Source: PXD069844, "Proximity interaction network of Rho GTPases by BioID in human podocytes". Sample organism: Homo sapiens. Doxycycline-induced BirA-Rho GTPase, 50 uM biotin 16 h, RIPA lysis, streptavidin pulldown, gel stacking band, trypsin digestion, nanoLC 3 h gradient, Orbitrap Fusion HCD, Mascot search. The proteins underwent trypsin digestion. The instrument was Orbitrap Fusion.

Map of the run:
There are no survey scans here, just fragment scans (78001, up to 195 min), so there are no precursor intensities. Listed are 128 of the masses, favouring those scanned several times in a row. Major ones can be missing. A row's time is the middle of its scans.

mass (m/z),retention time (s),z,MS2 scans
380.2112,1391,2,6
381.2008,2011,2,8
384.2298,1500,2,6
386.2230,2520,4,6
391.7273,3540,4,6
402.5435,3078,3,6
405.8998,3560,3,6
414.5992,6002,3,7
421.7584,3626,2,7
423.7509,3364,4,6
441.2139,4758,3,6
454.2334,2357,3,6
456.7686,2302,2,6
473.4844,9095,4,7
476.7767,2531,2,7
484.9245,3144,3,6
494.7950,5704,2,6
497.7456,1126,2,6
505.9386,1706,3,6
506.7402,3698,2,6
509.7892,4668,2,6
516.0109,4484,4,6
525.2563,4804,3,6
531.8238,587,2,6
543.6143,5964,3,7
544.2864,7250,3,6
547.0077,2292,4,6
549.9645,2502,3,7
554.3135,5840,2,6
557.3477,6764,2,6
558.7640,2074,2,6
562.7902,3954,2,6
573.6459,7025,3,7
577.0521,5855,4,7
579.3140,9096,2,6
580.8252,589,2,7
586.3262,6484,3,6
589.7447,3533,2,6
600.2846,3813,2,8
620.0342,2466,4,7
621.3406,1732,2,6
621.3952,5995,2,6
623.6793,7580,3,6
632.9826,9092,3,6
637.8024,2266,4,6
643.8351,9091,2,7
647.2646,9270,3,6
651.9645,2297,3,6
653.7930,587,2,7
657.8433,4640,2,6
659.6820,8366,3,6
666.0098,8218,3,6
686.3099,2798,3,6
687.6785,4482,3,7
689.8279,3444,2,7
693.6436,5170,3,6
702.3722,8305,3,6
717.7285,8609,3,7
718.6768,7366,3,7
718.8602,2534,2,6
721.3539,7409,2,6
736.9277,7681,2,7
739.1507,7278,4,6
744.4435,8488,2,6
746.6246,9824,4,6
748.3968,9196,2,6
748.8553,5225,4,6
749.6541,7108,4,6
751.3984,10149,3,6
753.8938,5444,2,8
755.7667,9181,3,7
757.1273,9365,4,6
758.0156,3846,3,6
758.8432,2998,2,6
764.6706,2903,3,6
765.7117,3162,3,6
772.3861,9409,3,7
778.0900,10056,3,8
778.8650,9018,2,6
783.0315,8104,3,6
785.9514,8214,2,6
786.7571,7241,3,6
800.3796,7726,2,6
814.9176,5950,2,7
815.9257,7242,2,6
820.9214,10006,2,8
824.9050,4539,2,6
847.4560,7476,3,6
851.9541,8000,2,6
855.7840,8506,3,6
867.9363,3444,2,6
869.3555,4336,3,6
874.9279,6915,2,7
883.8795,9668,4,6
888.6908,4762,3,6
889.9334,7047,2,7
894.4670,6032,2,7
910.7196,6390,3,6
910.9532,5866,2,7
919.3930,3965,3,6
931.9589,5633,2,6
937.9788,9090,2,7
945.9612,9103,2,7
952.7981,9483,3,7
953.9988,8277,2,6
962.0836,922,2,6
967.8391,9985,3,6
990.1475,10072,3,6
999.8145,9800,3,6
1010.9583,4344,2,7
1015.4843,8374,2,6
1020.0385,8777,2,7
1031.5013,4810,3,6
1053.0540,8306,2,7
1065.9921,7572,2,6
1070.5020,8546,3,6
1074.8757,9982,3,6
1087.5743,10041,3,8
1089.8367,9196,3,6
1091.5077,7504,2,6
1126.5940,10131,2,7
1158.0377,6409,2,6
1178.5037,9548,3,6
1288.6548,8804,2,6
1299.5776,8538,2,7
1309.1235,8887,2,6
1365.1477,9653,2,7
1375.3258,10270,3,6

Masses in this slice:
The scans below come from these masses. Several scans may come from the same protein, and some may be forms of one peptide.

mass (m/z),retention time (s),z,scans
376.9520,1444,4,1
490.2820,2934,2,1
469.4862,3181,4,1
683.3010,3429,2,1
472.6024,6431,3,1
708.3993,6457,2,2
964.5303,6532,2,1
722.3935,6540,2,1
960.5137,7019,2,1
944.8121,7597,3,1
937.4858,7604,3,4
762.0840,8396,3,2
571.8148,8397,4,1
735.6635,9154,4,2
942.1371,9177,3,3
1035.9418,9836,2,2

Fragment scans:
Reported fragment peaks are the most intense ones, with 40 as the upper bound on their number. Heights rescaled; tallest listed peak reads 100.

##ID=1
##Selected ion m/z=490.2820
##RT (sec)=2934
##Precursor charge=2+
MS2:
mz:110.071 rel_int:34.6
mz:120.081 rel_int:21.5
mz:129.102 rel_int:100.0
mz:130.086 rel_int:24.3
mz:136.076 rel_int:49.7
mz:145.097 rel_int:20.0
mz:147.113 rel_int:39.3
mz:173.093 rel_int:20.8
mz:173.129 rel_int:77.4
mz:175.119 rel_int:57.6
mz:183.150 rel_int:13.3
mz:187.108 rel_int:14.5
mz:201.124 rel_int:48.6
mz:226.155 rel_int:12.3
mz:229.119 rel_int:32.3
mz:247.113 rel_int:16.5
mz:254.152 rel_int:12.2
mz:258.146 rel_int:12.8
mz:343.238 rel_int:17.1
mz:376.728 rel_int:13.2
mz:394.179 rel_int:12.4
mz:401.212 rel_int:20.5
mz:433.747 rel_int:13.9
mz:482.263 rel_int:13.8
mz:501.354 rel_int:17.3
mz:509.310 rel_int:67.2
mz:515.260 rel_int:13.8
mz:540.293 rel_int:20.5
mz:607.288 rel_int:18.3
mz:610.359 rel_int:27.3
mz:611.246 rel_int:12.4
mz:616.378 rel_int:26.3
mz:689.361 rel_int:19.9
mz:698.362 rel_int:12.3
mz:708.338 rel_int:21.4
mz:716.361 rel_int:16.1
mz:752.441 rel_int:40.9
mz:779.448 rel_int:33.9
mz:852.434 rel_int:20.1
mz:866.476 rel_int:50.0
Interpreted peaks:
175.119,y1
501.354,y4
616.378,y5
779.448,y6
866.476,y7
433.747,y7^2
201.124,b2
173.129,a2
136.076,immonium Y
Shortlist:
#1 ISYDVVKR | very high, 99%
Source protein: Coatomer subunit gamma-2 (COPG2, Q9UBF2)

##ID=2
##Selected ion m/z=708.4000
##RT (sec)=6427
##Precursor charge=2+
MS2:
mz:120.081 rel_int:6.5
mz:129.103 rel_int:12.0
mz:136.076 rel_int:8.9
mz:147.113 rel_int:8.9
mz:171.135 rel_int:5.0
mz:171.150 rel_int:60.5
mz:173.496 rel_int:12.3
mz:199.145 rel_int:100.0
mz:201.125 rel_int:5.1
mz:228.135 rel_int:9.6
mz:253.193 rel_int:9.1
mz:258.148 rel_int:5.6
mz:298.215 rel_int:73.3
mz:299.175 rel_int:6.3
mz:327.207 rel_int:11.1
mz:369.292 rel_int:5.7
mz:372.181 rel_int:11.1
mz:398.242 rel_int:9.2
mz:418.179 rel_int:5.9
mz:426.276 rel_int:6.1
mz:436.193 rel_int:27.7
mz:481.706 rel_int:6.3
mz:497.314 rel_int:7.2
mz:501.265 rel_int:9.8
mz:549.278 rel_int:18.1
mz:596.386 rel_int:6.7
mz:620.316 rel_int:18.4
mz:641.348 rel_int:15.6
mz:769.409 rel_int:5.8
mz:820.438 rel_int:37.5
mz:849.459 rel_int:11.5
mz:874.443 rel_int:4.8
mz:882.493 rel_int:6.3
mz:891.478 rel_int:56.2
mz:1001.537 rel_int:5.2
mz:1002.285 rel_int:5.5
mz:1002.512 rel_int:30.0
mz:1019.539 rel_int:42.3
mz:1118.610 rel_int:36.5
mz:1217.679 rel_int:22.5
Interpreted peaks:
147.113,y1
436.193,y3
549.278,y4
620.316,y5
820.438,y7
891.478,y8
1019.539,y9
1118.610,y10
1217.679,y11
199.145,b2
298.215,b3
596.386,b6
258.148,y2-NH3
418.179,y3-H2O
874.443,y8-NH3
1001.537,y9-H2O
1002.512,y9-NH3
501.265,y9-H2O^2
171.150,a2
201.125,int(IS)
299.175,int(VQA)
327.207,int(VVQ)
426.276,int(VVVQ)
Shortlist:
#1 VVVVQAISALC(+58.01)QK | very high, 99%
Source protein: Coatomer subunit gamma-2 (COPG2, Q9UBF2) (or a close relative)

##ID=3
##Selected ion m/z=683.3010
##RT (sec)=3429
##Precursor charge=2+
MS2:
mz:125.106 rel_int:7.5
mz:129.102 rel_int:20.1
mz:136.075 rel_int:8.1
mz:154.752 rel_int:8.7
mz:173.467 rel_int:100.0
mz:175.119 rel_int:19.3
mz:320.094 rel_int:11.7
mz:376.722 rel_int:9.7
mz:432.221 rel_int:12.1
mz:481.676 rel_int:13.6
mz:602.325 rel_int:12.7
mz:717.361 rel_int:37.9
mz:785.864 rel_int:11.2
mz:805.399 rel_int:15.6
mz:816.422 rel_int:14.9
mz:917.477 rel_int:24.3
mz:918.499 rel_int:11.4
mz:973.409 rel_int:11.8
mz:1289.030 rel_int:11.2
Interpreted peaks:
175.119,y1
432.221,y3
602.325,y5
717.361,y6
816.422,y7
917.477,y8
320.094,b3
Shortlist:
#1 TGC(+58.01)ETVDAVQER | very high, 99%
Source protein: SUN domain-containing protein 1 (SUN1, O94901)

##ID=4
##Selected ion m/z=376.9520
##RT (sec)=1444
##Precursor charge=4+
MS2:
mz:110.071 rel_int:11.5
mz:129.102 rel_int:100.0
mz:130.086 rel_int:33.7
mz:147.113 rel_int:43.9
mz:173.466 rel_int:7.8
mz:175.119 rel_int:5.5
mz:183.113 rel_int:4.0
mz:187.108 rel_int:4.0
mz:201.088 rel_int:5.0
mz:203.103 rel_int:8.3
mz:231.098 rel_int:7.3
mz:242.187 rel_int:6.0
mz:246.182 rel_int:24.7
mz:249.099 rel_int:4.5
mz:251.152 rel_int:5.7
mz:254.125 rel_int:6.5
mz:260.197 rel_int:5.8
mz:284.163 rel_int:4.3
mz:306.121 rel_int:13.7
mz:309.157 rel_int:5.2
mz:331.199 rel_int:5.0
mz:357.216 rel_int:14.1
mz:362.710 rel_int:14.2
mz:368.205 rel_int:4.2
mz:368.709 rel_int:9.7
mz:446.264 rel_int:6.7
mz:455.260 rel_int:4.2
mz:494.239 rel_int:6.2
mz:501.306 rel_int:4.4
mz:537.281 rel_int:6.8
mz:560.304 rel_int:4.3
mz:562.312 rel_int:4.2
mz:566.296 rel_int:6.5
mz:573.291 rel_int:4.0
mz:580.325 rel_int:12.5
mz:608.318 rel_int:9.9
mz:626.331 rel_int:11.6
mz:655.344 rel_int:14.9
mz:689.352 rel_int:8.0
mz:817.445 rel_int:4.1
Interpreted peaks:
147.113,y1
246.182,y2
446.264,y4
560.304,y5
689.352,y6
817.445,y7
242.187,b2
129.102,y1-H2O
130.086,y1-NH3
357.216,y3-H2O
Shortlist:
#1 LKTETDKENAEVK | very high, 99%
Source protein: Kinectin (KTN1, Q86UP2)

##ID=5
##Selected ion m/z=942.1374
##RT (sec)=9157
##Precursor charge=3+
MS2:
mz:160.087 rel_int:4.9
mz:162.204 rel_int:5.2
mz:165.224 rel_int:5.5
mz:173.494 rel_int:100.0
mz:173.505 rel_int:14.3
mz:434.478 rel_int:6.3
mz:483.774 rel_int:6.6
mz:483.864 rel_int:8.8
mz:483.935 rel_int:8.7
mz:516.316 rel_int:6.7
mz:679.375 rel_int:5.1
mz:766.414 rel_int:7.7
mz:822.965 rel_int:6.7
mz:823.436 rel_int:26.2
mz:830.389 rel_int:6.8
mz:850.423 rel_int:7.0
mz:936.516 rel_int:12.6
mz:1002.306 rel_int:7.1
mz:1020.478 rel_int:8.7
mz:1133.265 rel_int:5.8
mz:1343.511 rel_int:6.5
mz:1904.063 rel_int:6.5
Interpreted peaks:
516.316,y5
679.375,y6
766.414,y7
823.436,y8
936.516,y9
1020.478,b9
Shortlist:
#1 EGILSDEIYC(+58.01)PPETAVLLGSYAVQAK | low, 60%
Source protein: Ezrin (EZR, P15311), if the peptide is right

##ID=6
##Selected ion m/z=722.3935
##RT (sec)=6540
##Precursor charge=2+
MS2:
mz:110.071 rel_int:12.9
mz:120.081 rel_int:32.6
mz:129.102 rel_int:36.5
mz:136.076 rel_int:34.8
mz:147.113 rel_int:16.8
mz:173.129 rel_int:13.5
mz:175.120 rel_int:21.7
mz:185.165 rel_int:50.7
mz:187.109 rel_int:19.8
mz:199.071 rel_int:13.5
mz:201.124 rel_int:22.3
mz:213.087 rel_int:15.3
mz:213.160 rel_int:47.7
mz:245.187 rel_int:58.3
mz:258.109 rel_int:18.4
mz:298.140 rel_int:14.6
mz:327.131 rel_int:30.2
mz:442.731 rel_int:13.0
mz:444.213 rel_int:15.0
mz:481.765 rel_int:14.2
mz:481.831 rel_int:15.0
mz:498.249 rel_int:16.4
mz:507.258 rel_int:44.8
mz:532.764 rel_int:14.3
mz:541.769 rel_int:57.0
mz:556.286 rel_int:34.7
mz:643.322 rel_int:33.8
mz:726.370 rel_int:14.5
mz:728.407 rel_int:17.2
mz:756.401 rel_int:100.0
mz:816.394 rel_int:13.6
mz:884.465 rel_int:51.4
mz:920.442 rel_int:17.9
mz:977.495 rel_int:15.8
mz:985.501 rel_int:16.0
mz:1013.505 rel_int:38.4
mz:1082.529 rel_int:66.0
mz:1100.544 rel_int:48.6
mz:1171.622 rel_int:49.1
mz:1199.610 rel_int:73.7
Interpreted peaks:
245.187,y2
556.286,b5
643.322,b6
756.401,b7
884.465,b8
442.731,b8^2
1013.505,b9
507.258,b9^2
1100.544,b10
1199.610,b11
498.249,b9-H2O^2
1082.529,b10-H2O
541.769,b10-H2O^2
728.407,a7
173.129,int(LS-CO)
185.165,int(VL-CO)
187.109,int(SV)
201.124,int(LS)
213.160,int(VL)
258.109,int(QE)
444.213,int(QESV)
Shortlist:
#1 NRDGLSIQESVLL | very high, 99%
Source protein: USP6 N-terminal-like protein (USP6NL, Q92738)

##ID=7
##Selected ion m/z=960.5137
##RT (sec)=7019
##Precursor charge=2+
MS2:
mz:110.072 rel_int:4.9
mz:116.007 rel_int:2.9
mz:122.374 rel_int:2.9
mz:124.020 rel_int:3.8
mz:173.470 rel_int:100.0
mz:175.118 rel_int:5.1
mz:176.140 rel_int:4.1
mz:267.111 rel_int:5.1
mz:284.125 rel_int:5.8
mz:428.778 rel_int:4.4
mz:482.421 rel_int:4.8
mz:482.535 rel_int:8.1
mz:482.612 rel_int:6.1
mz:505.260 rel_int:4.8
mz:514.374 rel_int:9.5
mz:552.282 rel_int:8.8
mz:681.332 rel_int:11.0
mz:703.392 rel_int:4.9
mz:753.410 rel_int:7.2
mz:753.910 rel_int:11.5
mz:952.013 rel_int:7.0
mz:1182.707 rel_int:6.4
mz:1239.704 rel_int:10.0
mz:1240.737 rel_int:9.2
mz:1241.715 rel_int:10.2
Interpreted peaks:
175.118,y1
514.374,y4
1182.707,y10
1239.704,y11
753.410,y13^2
552.282,b5
681.332,b6
284.125,b3-H2O
952.013,p-NH3^2
110.072,immonium H
753.910,y13^2+i
Shortlist:
#1 (+42.01)-ATSLHEGPTNQLDLLIR | high, 90%
Source protein: Isoform 2 of ETS-related transcription factor Elf-2 (ELF2, Q15723-2)

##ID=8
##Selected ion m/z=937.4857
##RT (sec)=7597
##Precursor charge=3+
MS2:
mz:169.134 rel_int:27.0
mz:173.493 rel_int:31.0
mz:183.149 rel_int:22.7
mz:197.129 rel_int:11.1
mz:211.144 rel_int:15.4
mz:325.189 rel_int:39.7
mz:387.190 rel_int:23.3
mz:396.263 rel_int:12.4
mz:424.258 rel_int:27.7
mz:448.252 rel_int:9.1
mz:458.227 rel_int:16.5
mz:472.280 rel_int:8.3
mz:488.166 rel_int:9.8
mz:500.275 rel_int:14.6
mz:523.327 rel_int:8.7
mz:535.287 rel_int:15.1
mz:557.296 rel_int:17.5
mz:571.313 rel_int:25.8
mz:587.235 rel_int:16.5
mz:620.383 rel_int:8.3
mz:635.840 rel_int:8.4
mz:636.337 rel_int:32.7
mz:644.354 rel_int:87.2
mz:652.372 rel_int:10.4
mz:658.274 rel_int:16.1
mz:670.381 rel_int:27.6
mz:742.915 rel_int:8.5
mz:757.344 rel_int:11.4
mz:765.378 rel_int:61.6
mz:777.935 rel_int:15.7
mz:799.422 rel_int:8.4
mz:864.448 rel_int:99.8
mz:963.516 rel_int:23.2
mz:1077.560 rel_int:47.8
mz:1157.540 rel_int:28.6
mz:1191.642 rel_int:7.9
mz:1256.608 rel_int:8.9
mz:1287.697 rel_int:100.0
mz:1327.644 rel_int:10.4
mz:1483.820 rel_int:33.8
Interpreted peaks:
448.252,y4
535.287,y5
636.337,y6
765.378,y7
864.448,y8
963.516,y9
1077.560,y10
1287.697,y12
644.354,y12^2
1483.820,y14
777.935,y15^2
387.190,b4
500.275,b5
571.313,b6
670.381,b7
799.422,b8
1157.540,b11
1256.608,b12
1327.644,b13
635.840,y12-NH3^2
652.372,b7-H2O
472.280,a5
169.134,int(PV-CO)
183.149,int(PL-CO)
197.129,int(PV)
211.144,int(PL)
325.189,int(PLN)
424.258,int(VPLN)
488.166,int(EDDQ)
523.327,int(PLNVV)
620.383,int(PVPLNV)
Shortlist:
#1 LSDALAVEDDQVAPVPLNVVETSSSVR | very high, 99%
Source protein: Kinectin (KTN1, Q86UP2)

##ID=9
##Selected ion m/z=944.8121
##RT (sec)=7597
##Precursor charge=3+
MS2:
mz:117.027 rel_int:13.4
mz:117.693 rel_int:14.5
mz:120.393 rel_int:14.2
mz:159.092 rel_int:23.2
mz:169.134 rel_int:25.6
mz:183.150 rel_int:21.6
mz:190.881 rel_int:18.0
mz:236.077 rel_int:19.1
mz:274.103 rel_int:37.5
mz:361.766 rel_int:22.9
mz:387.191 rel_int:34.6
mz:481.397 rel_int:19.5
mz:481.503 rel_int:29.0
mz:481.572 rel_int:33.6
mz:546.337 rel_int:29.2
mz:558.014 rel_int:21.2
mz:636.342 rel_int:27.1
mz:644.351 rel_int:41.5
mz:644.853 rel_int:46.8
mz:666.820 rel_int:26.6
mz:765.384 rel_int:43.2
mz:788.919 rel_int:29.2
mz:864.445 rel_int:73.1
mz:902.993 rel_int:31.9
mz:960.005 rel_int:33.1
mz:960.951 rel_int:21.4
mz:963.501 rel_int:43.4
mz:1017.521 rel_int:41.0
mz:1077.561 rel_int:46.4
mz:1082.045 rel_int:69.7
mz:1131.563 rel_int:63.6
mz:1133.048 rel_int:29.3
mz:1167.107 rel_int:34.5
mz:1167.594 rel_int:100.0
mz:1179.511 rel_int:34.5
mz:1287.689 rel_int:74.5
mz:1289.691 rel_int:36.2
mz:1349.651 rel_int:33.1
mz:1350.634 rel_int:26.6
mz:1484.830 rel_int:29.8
Interpreted peaks:
636.342,y6
765.384,y7
864.445,y8
963.501,y9
1077.561,y10
1287.689,y12
644.351,y12^2
960.005,y18^2
1017.521,y19^2
1082.045,y20^2
1131.563,y21^2
1167.107,y22^2
387.191,b4
1179.511,b11
1349.651,b13
274.103,int(SDA)
644.853,y12^2+i
Shortlist:
#1 LSDALAVEDDQVAPVPLNVVETSSSVR + a sodium ion in place of a proton (+21.982 Da) (site open) | low, 40%
Source protein: Kinectin (KTN1, Q86UP2), if the peptide is right

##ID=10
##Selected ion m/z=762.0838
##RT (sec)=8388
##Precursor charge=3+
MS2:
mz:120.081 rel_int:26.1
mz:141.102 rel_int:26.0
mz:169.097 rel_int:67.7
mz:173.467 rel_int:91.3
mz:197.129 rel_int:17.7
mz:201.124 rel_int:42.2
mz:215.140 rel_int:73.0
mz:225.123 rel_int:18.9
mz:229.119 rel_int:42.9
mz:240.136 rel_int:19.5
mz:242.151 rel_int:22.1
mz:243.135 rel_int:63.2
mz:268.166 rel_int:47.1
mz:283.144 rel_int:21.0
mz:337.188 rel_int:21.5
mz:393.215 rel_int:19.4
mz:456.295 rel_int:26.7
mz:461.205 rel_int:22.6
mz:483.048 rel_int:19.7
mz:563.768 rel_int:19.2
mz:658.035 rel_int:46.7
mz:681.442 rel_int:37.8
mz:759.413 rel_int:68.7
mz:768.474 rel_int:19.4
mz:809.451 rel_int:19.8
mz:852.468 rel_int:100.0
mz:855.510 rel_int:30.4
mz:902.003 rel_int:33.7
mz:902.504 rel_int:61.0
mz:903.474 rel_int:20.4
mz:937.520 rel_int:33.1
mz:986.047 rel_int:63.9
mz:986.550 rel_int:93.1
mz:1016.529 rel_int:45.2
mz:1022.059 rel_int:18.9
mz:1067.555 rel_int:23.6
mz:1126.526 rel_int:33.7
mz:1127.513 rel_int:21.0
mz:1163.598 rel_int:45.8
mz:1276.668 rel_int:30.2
Interpreted peaks:
456.295,y4
681.442,y6
768.474,y7
855.510,y8
1016.529,y9
1163.598,y10
1276.668,y11
759.413,y13^2
852.468,y15^2
902.003,y16^2
937.520,y17^2
986.047,y18^2
243.135,b2
225.123,b2-H2O
393.215,b4-H2O
215.140,a2
141.102,int(AP-CO)
169.097,int(AP)
240.136,int(APA)
242.151,int(LQ)
268.166,int(PAV)
120.081,immonium F
902.504,y16^2+i
986.550,y18^2+i
Shortlist:
#1 ELAPAVSVLQLFC(+58.01)SSPKPALR | very high, 99%
Source protein: Coatomer subunit gamma-2 (COPG2, Q9UBF2)

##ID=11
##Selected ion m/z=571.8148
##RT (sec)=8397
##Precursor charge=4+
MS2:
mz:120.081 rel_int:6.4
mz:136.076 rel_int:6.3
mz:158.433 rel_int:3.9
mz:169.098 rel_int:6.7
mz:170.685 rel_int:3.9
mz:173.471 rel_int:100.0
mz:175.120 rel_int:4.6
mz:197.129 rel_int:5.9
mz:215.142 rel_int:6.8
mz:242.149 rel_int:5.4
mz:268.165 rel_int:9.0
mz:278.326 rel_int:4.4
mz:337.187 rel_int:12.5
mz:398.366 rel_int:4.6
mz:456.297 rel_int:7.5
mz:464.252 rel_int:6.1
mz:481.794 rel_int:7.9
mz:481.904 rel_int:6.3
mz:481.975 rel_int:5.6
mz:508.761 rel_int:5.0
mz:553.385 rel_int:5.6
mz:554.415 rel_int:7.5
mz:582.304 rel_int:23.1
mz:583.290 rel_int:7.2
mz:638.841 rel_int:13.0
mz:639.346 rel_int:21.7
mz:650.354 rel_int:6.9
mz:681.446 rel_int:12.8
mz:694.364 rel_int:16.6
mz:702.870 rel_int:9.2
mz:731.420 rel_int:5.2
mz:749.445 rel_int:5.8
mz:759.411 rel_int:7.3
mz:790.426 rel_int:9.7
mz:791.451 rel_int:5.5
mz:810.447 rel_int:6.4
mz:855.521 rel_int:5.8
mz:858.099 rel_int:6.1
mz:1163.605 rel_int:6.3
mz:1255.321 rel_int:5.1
Same neutral mass as scan 10, in a different charge state and at about the same time. Recurring here: that scan's y4, y6, y8, y10 and y13^2.
Interpreted peaks:
175.120,y1
456.297,y4
681.446,y6
855.521,y8
508.761,y9^2
1163.605,y10
582.304,y10^2
638.841,y11^2
702.870,y12^2
759.411,y13^2
694.364,y12-NH3^2
464.252,b5-H2O
650.354,b7-H2O
215.142,a2
120.081,immonium F
Shortlist:
#1 ELAPAVSVLQLFC(+58.01)SSPKPALR | high, 90%
Source protein: Coatomer subunit gamma-2 (COPG2, Q9UBF2)

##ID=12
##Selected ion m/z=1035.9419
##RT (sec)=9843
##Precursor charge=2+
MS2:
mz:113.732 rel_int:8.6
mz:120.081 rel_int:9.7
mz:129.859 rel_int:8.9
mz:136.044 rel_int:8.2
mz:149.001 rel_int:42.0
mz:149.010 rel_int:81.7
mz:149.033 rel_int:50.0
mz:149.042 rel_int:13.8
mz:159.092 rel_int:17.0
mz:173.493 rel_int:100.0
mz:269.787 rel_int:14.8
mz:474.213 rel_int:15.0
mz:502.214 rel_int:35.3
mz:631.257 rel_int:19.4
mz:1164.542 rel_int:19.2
Interpreted peaks:
1164.542,y9
502.214,b4
631.257,b5
474.213,a4
120.081,immonium F
159.092,immonium W
Shortlist:
#1 (-17.03)-QGFWEEFETLQQQEC(+58.01)K | low, 60%
Source protein: Tyrosine-protein phosphatase non-receptor type 11 (PTPN11, Q06124), if the peptide is right

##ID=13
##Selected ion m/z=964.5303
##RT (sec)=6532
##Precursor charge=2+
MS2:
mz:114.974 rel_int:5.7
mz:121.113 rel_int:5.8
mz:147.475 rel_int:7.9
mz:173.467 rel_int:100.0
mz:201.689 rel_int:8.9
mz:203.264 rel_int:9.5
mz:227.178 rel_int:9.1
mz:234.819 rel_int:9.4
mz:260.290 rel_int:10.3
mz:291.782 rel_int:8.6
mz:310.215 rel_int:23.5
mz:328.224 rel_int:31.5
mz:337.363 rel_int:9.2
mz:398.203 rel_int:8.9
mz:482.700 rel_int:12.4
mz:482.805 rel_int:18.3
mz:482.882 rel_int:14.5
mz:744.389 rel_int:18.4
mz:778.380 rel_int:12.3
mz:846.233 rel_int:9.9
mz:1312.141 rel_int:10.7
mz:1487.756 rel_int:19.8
Interpreted peaks:
778.380,y6
1487.756,y13
744.389,y13^2
227.178,b2
328.224,b3
310.215,b3-H2O
398.203,int(PATQ)
Shortlist:
#1 IITIPATQLAQC(+58.01)QLQTK | high, 90%
Source protein: Isoform 2 of ETS-related transcription factor Elf-2 (ELF2, Q15723-2) (or a close relative)

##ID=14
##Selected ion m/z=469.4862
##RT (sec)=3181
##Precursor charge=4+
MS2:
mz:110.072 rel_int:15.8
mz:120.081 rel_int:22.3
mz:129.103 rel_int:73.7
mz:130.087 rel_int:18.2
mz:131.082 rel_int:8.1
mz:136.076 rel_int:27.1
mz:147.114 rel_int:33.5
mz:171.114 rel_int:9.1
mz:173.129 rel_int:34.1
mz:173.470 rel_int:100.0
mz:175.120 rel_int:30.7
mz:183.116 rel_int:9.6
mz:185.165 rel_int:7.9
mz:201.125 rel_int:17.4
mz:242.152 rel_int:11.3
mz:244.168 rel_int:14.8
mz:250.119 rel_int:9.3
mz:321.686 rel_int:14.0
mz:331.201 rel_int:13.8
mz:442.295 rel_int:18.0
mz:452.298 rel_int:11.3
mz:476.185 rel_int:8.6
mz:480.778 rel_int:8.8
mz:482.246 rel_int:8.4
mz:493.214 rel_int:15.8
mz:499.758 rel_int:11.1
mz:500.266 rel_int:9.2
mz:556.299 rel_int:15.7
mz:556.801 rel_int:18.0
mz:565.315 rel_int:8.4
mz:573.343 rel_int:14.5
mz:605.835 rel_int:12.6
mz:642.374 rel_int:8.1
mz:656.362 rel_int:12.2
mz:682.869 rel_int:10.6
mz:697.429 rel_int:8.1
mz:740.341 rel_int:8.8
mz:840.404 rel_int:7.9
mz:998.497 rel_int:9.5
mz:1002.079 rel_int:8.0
Interpreted peaks:
147.114,y1
998.497,y8
499.758,y8^2
556.299,y9^2
605.835,y10^2
656.362,y11^2
493.214,b5
129.103,y1-H2O
130.087,y1-NH3
321.686,y5-H2O^2
682.869,y12-H2O^2
476.185,b5-NH3
131.082,a2
110.072,immonium H
136.076,immonium Y
556.801,y9^2+i
Shortlist:
#1 ASGNYATVISHNPETK(+58.01)K | very low, 35%
Source protein: Large ribosomal subunit protein uL2 (RPL8, P62917), if the peptide is right

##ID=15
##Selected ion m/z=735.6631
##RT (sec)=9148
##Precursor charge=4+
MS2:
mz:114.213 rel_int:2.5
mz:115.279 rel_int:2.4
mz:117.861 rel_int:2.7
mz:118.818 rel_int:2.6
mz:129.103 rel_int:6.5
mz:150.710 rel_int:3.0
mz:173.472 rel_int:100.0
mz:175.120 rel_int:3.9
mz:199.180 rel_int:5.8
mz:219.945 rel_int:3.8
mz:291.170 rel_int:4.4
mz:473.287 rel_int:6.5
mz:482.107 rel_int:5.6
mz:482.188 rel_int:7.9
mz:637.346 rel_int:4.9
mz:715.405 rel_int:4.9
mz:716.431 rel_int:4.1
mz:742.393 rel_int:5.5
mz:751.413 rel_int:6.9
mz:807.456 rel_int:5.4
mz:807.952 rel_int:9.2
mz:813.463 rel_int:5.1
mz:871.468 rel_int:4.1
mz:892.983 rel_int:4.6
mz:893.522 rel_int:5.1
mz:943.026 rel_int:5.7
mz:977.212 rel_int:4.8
Interpreted peaks:
175.120,y1
473.287,y4
715.405,y6
637.346,y11^2
807.456,y14^2
943.026,y17^2
813.463,b7
742.393,y13-NH3^2
807.952,y14^2+i
Shortlist:
#1 LKTVEELLETGLIQVATKEEELNAIR | high, 90%
Source protein: Kinectin (KTN1, Q86UP2)

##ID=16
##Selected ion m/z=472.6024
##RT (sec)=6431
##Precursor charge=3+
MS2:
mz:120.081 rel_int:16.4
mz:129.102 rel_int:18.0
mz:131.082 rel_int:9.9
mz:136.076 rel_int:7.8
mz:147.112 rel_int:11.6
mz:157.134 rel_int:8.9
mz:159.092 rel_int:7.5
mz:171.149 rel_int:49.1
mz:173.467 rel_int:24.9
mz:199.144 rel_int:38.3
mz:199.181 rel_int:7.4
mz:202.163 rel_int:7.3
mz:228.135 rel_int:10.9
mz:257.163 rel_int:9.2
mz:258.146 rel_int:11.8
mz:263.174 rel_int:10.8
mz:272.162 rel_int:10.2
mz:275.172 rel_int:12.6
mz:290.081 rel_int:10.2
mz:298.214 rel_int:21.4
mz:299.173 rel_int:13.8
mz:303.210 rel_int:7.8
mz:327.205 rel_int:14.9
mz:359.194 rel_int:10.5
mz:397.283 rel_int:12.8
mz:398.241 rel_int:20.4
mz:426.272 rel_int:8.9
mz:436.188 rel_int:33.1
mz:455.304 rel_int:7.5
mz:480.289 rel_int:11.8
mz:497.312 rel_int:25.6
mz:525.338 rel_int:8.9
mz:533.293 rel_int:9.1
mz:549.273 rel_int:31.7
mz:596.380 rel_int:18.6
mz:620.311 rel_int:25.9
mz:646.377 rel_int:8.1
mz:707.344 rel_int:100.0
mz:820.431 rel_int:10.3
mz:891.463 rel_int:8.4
The same neutral mass as scan 2, at another charge and at about the same time. The peaks in common include scan 2's b3, b6, y1, y3, y4, y5, y7 and y8.
Interpreted peaks:
147.112,y1
275.172,y2
436.188,y3
549.273,y4
620.311,y5
707.344,y6
820.431,y7
891.463,y8
199.144,b2
298.214,b3
397.283,b4
525.338,b5
596.380,b6
129.102,y1-H2O
257.163,y2-H2O
258.146,y2-NH3
171.149,a2
228.135,int(VQ)
272.162,int(AIS)
290.081,int(C(+58.01)Q)
299.173,int(VQA)
327.205,int(VVQ)
398.241,int(VVQA)
426.272,int(VVVQ)
Shortlist:
#1 VVVVQAISALC(+58.01)QK | very high, 99%
Source protein: Coatomer subunit gamma-2 (COPG2, Q9UBF2) (or a close relative)

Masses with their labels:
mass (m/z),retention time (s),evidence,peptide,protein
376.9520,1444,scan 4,LKTETDKENAEVK,KTN1
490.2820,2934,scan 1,ISYDVVKR,COPG2
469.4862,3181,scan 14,ASGNYATVISHNPETK(+58.01)K (only a guess),"RPL8, if the peptide is right"
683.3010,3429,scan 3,TGC(+58.01)ETVDAVQER,SUN1
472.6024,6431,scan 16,VVVVQAISALC(+58.01)QK,COPG2 (or a close relative)
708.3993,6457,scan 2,VVVVQAISALC(+58.01)QK,COPG2 (or a close relative)
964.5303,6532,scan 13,IITIPATQLAQC(+58.01)QLQTK,ELF2 (or a close relative)
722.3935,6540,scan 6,NRDGLSIQESVLL,USP6NL
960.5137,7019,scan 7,(+42.01)-ATSLHEGPTNQLDLLIR,ELF2
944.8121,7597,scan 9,"LSDALAVEDDQVAPVPLNVVETSSSVR and a sodium ion in place of a proton (+21.982 Da), position not fixed by the fragments (only a guess)","KTN1, if the peptide is right"
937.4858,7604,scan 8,LSDALAVEDDQVAPVPLNVVETSSSVR,KTN1
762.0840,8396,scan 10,ELAPAVSVLQLFC(+58.01)SSPKPALR,COPG2
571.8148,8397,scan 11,ELAPAVSVLQLFC(+58.01)SSPKPALR,COPG2
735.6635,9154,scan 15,LKTVEELLETGLIQVATKEEELNAIR,KTN1
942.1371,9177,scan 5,EGILSDEIYC(+58.01)PPETAVLLGSYAVQAK (uncertain),"EZR, if the peptide is right"
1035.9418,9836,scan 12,(-17.03)-QGFWEEFETLQQQEC(+58.01)K (uncertain),"PTPN11, if the peptide is right"

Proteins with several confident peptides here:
- Scans 1, 2, 10, 11 and 16: 3 peptides of Coatomer subunit gamma-2 (COPG2, Q9UBF2). These scans cover residues 169-176, 284-304 and 377-389 of its 871 residues. 1 of the peptides could also come from a close relative.
- Scans 4, 8 and 15: 3 peptides of Kinectin (KTN1, Q86UP2). These scans cover residues 86-112, 271-283 and 744-769 of its 1357 residues. Scan 9 may belong here too.
- Scans 7 and 13: 2 peptides of Isoform 2 of ETS-related transcription factor Elf-2 (ELF2, Q15723-2). These scans cover residues 2-18 and 387-403 of its 521 residues. 1 of the peptides could also come from a close relative.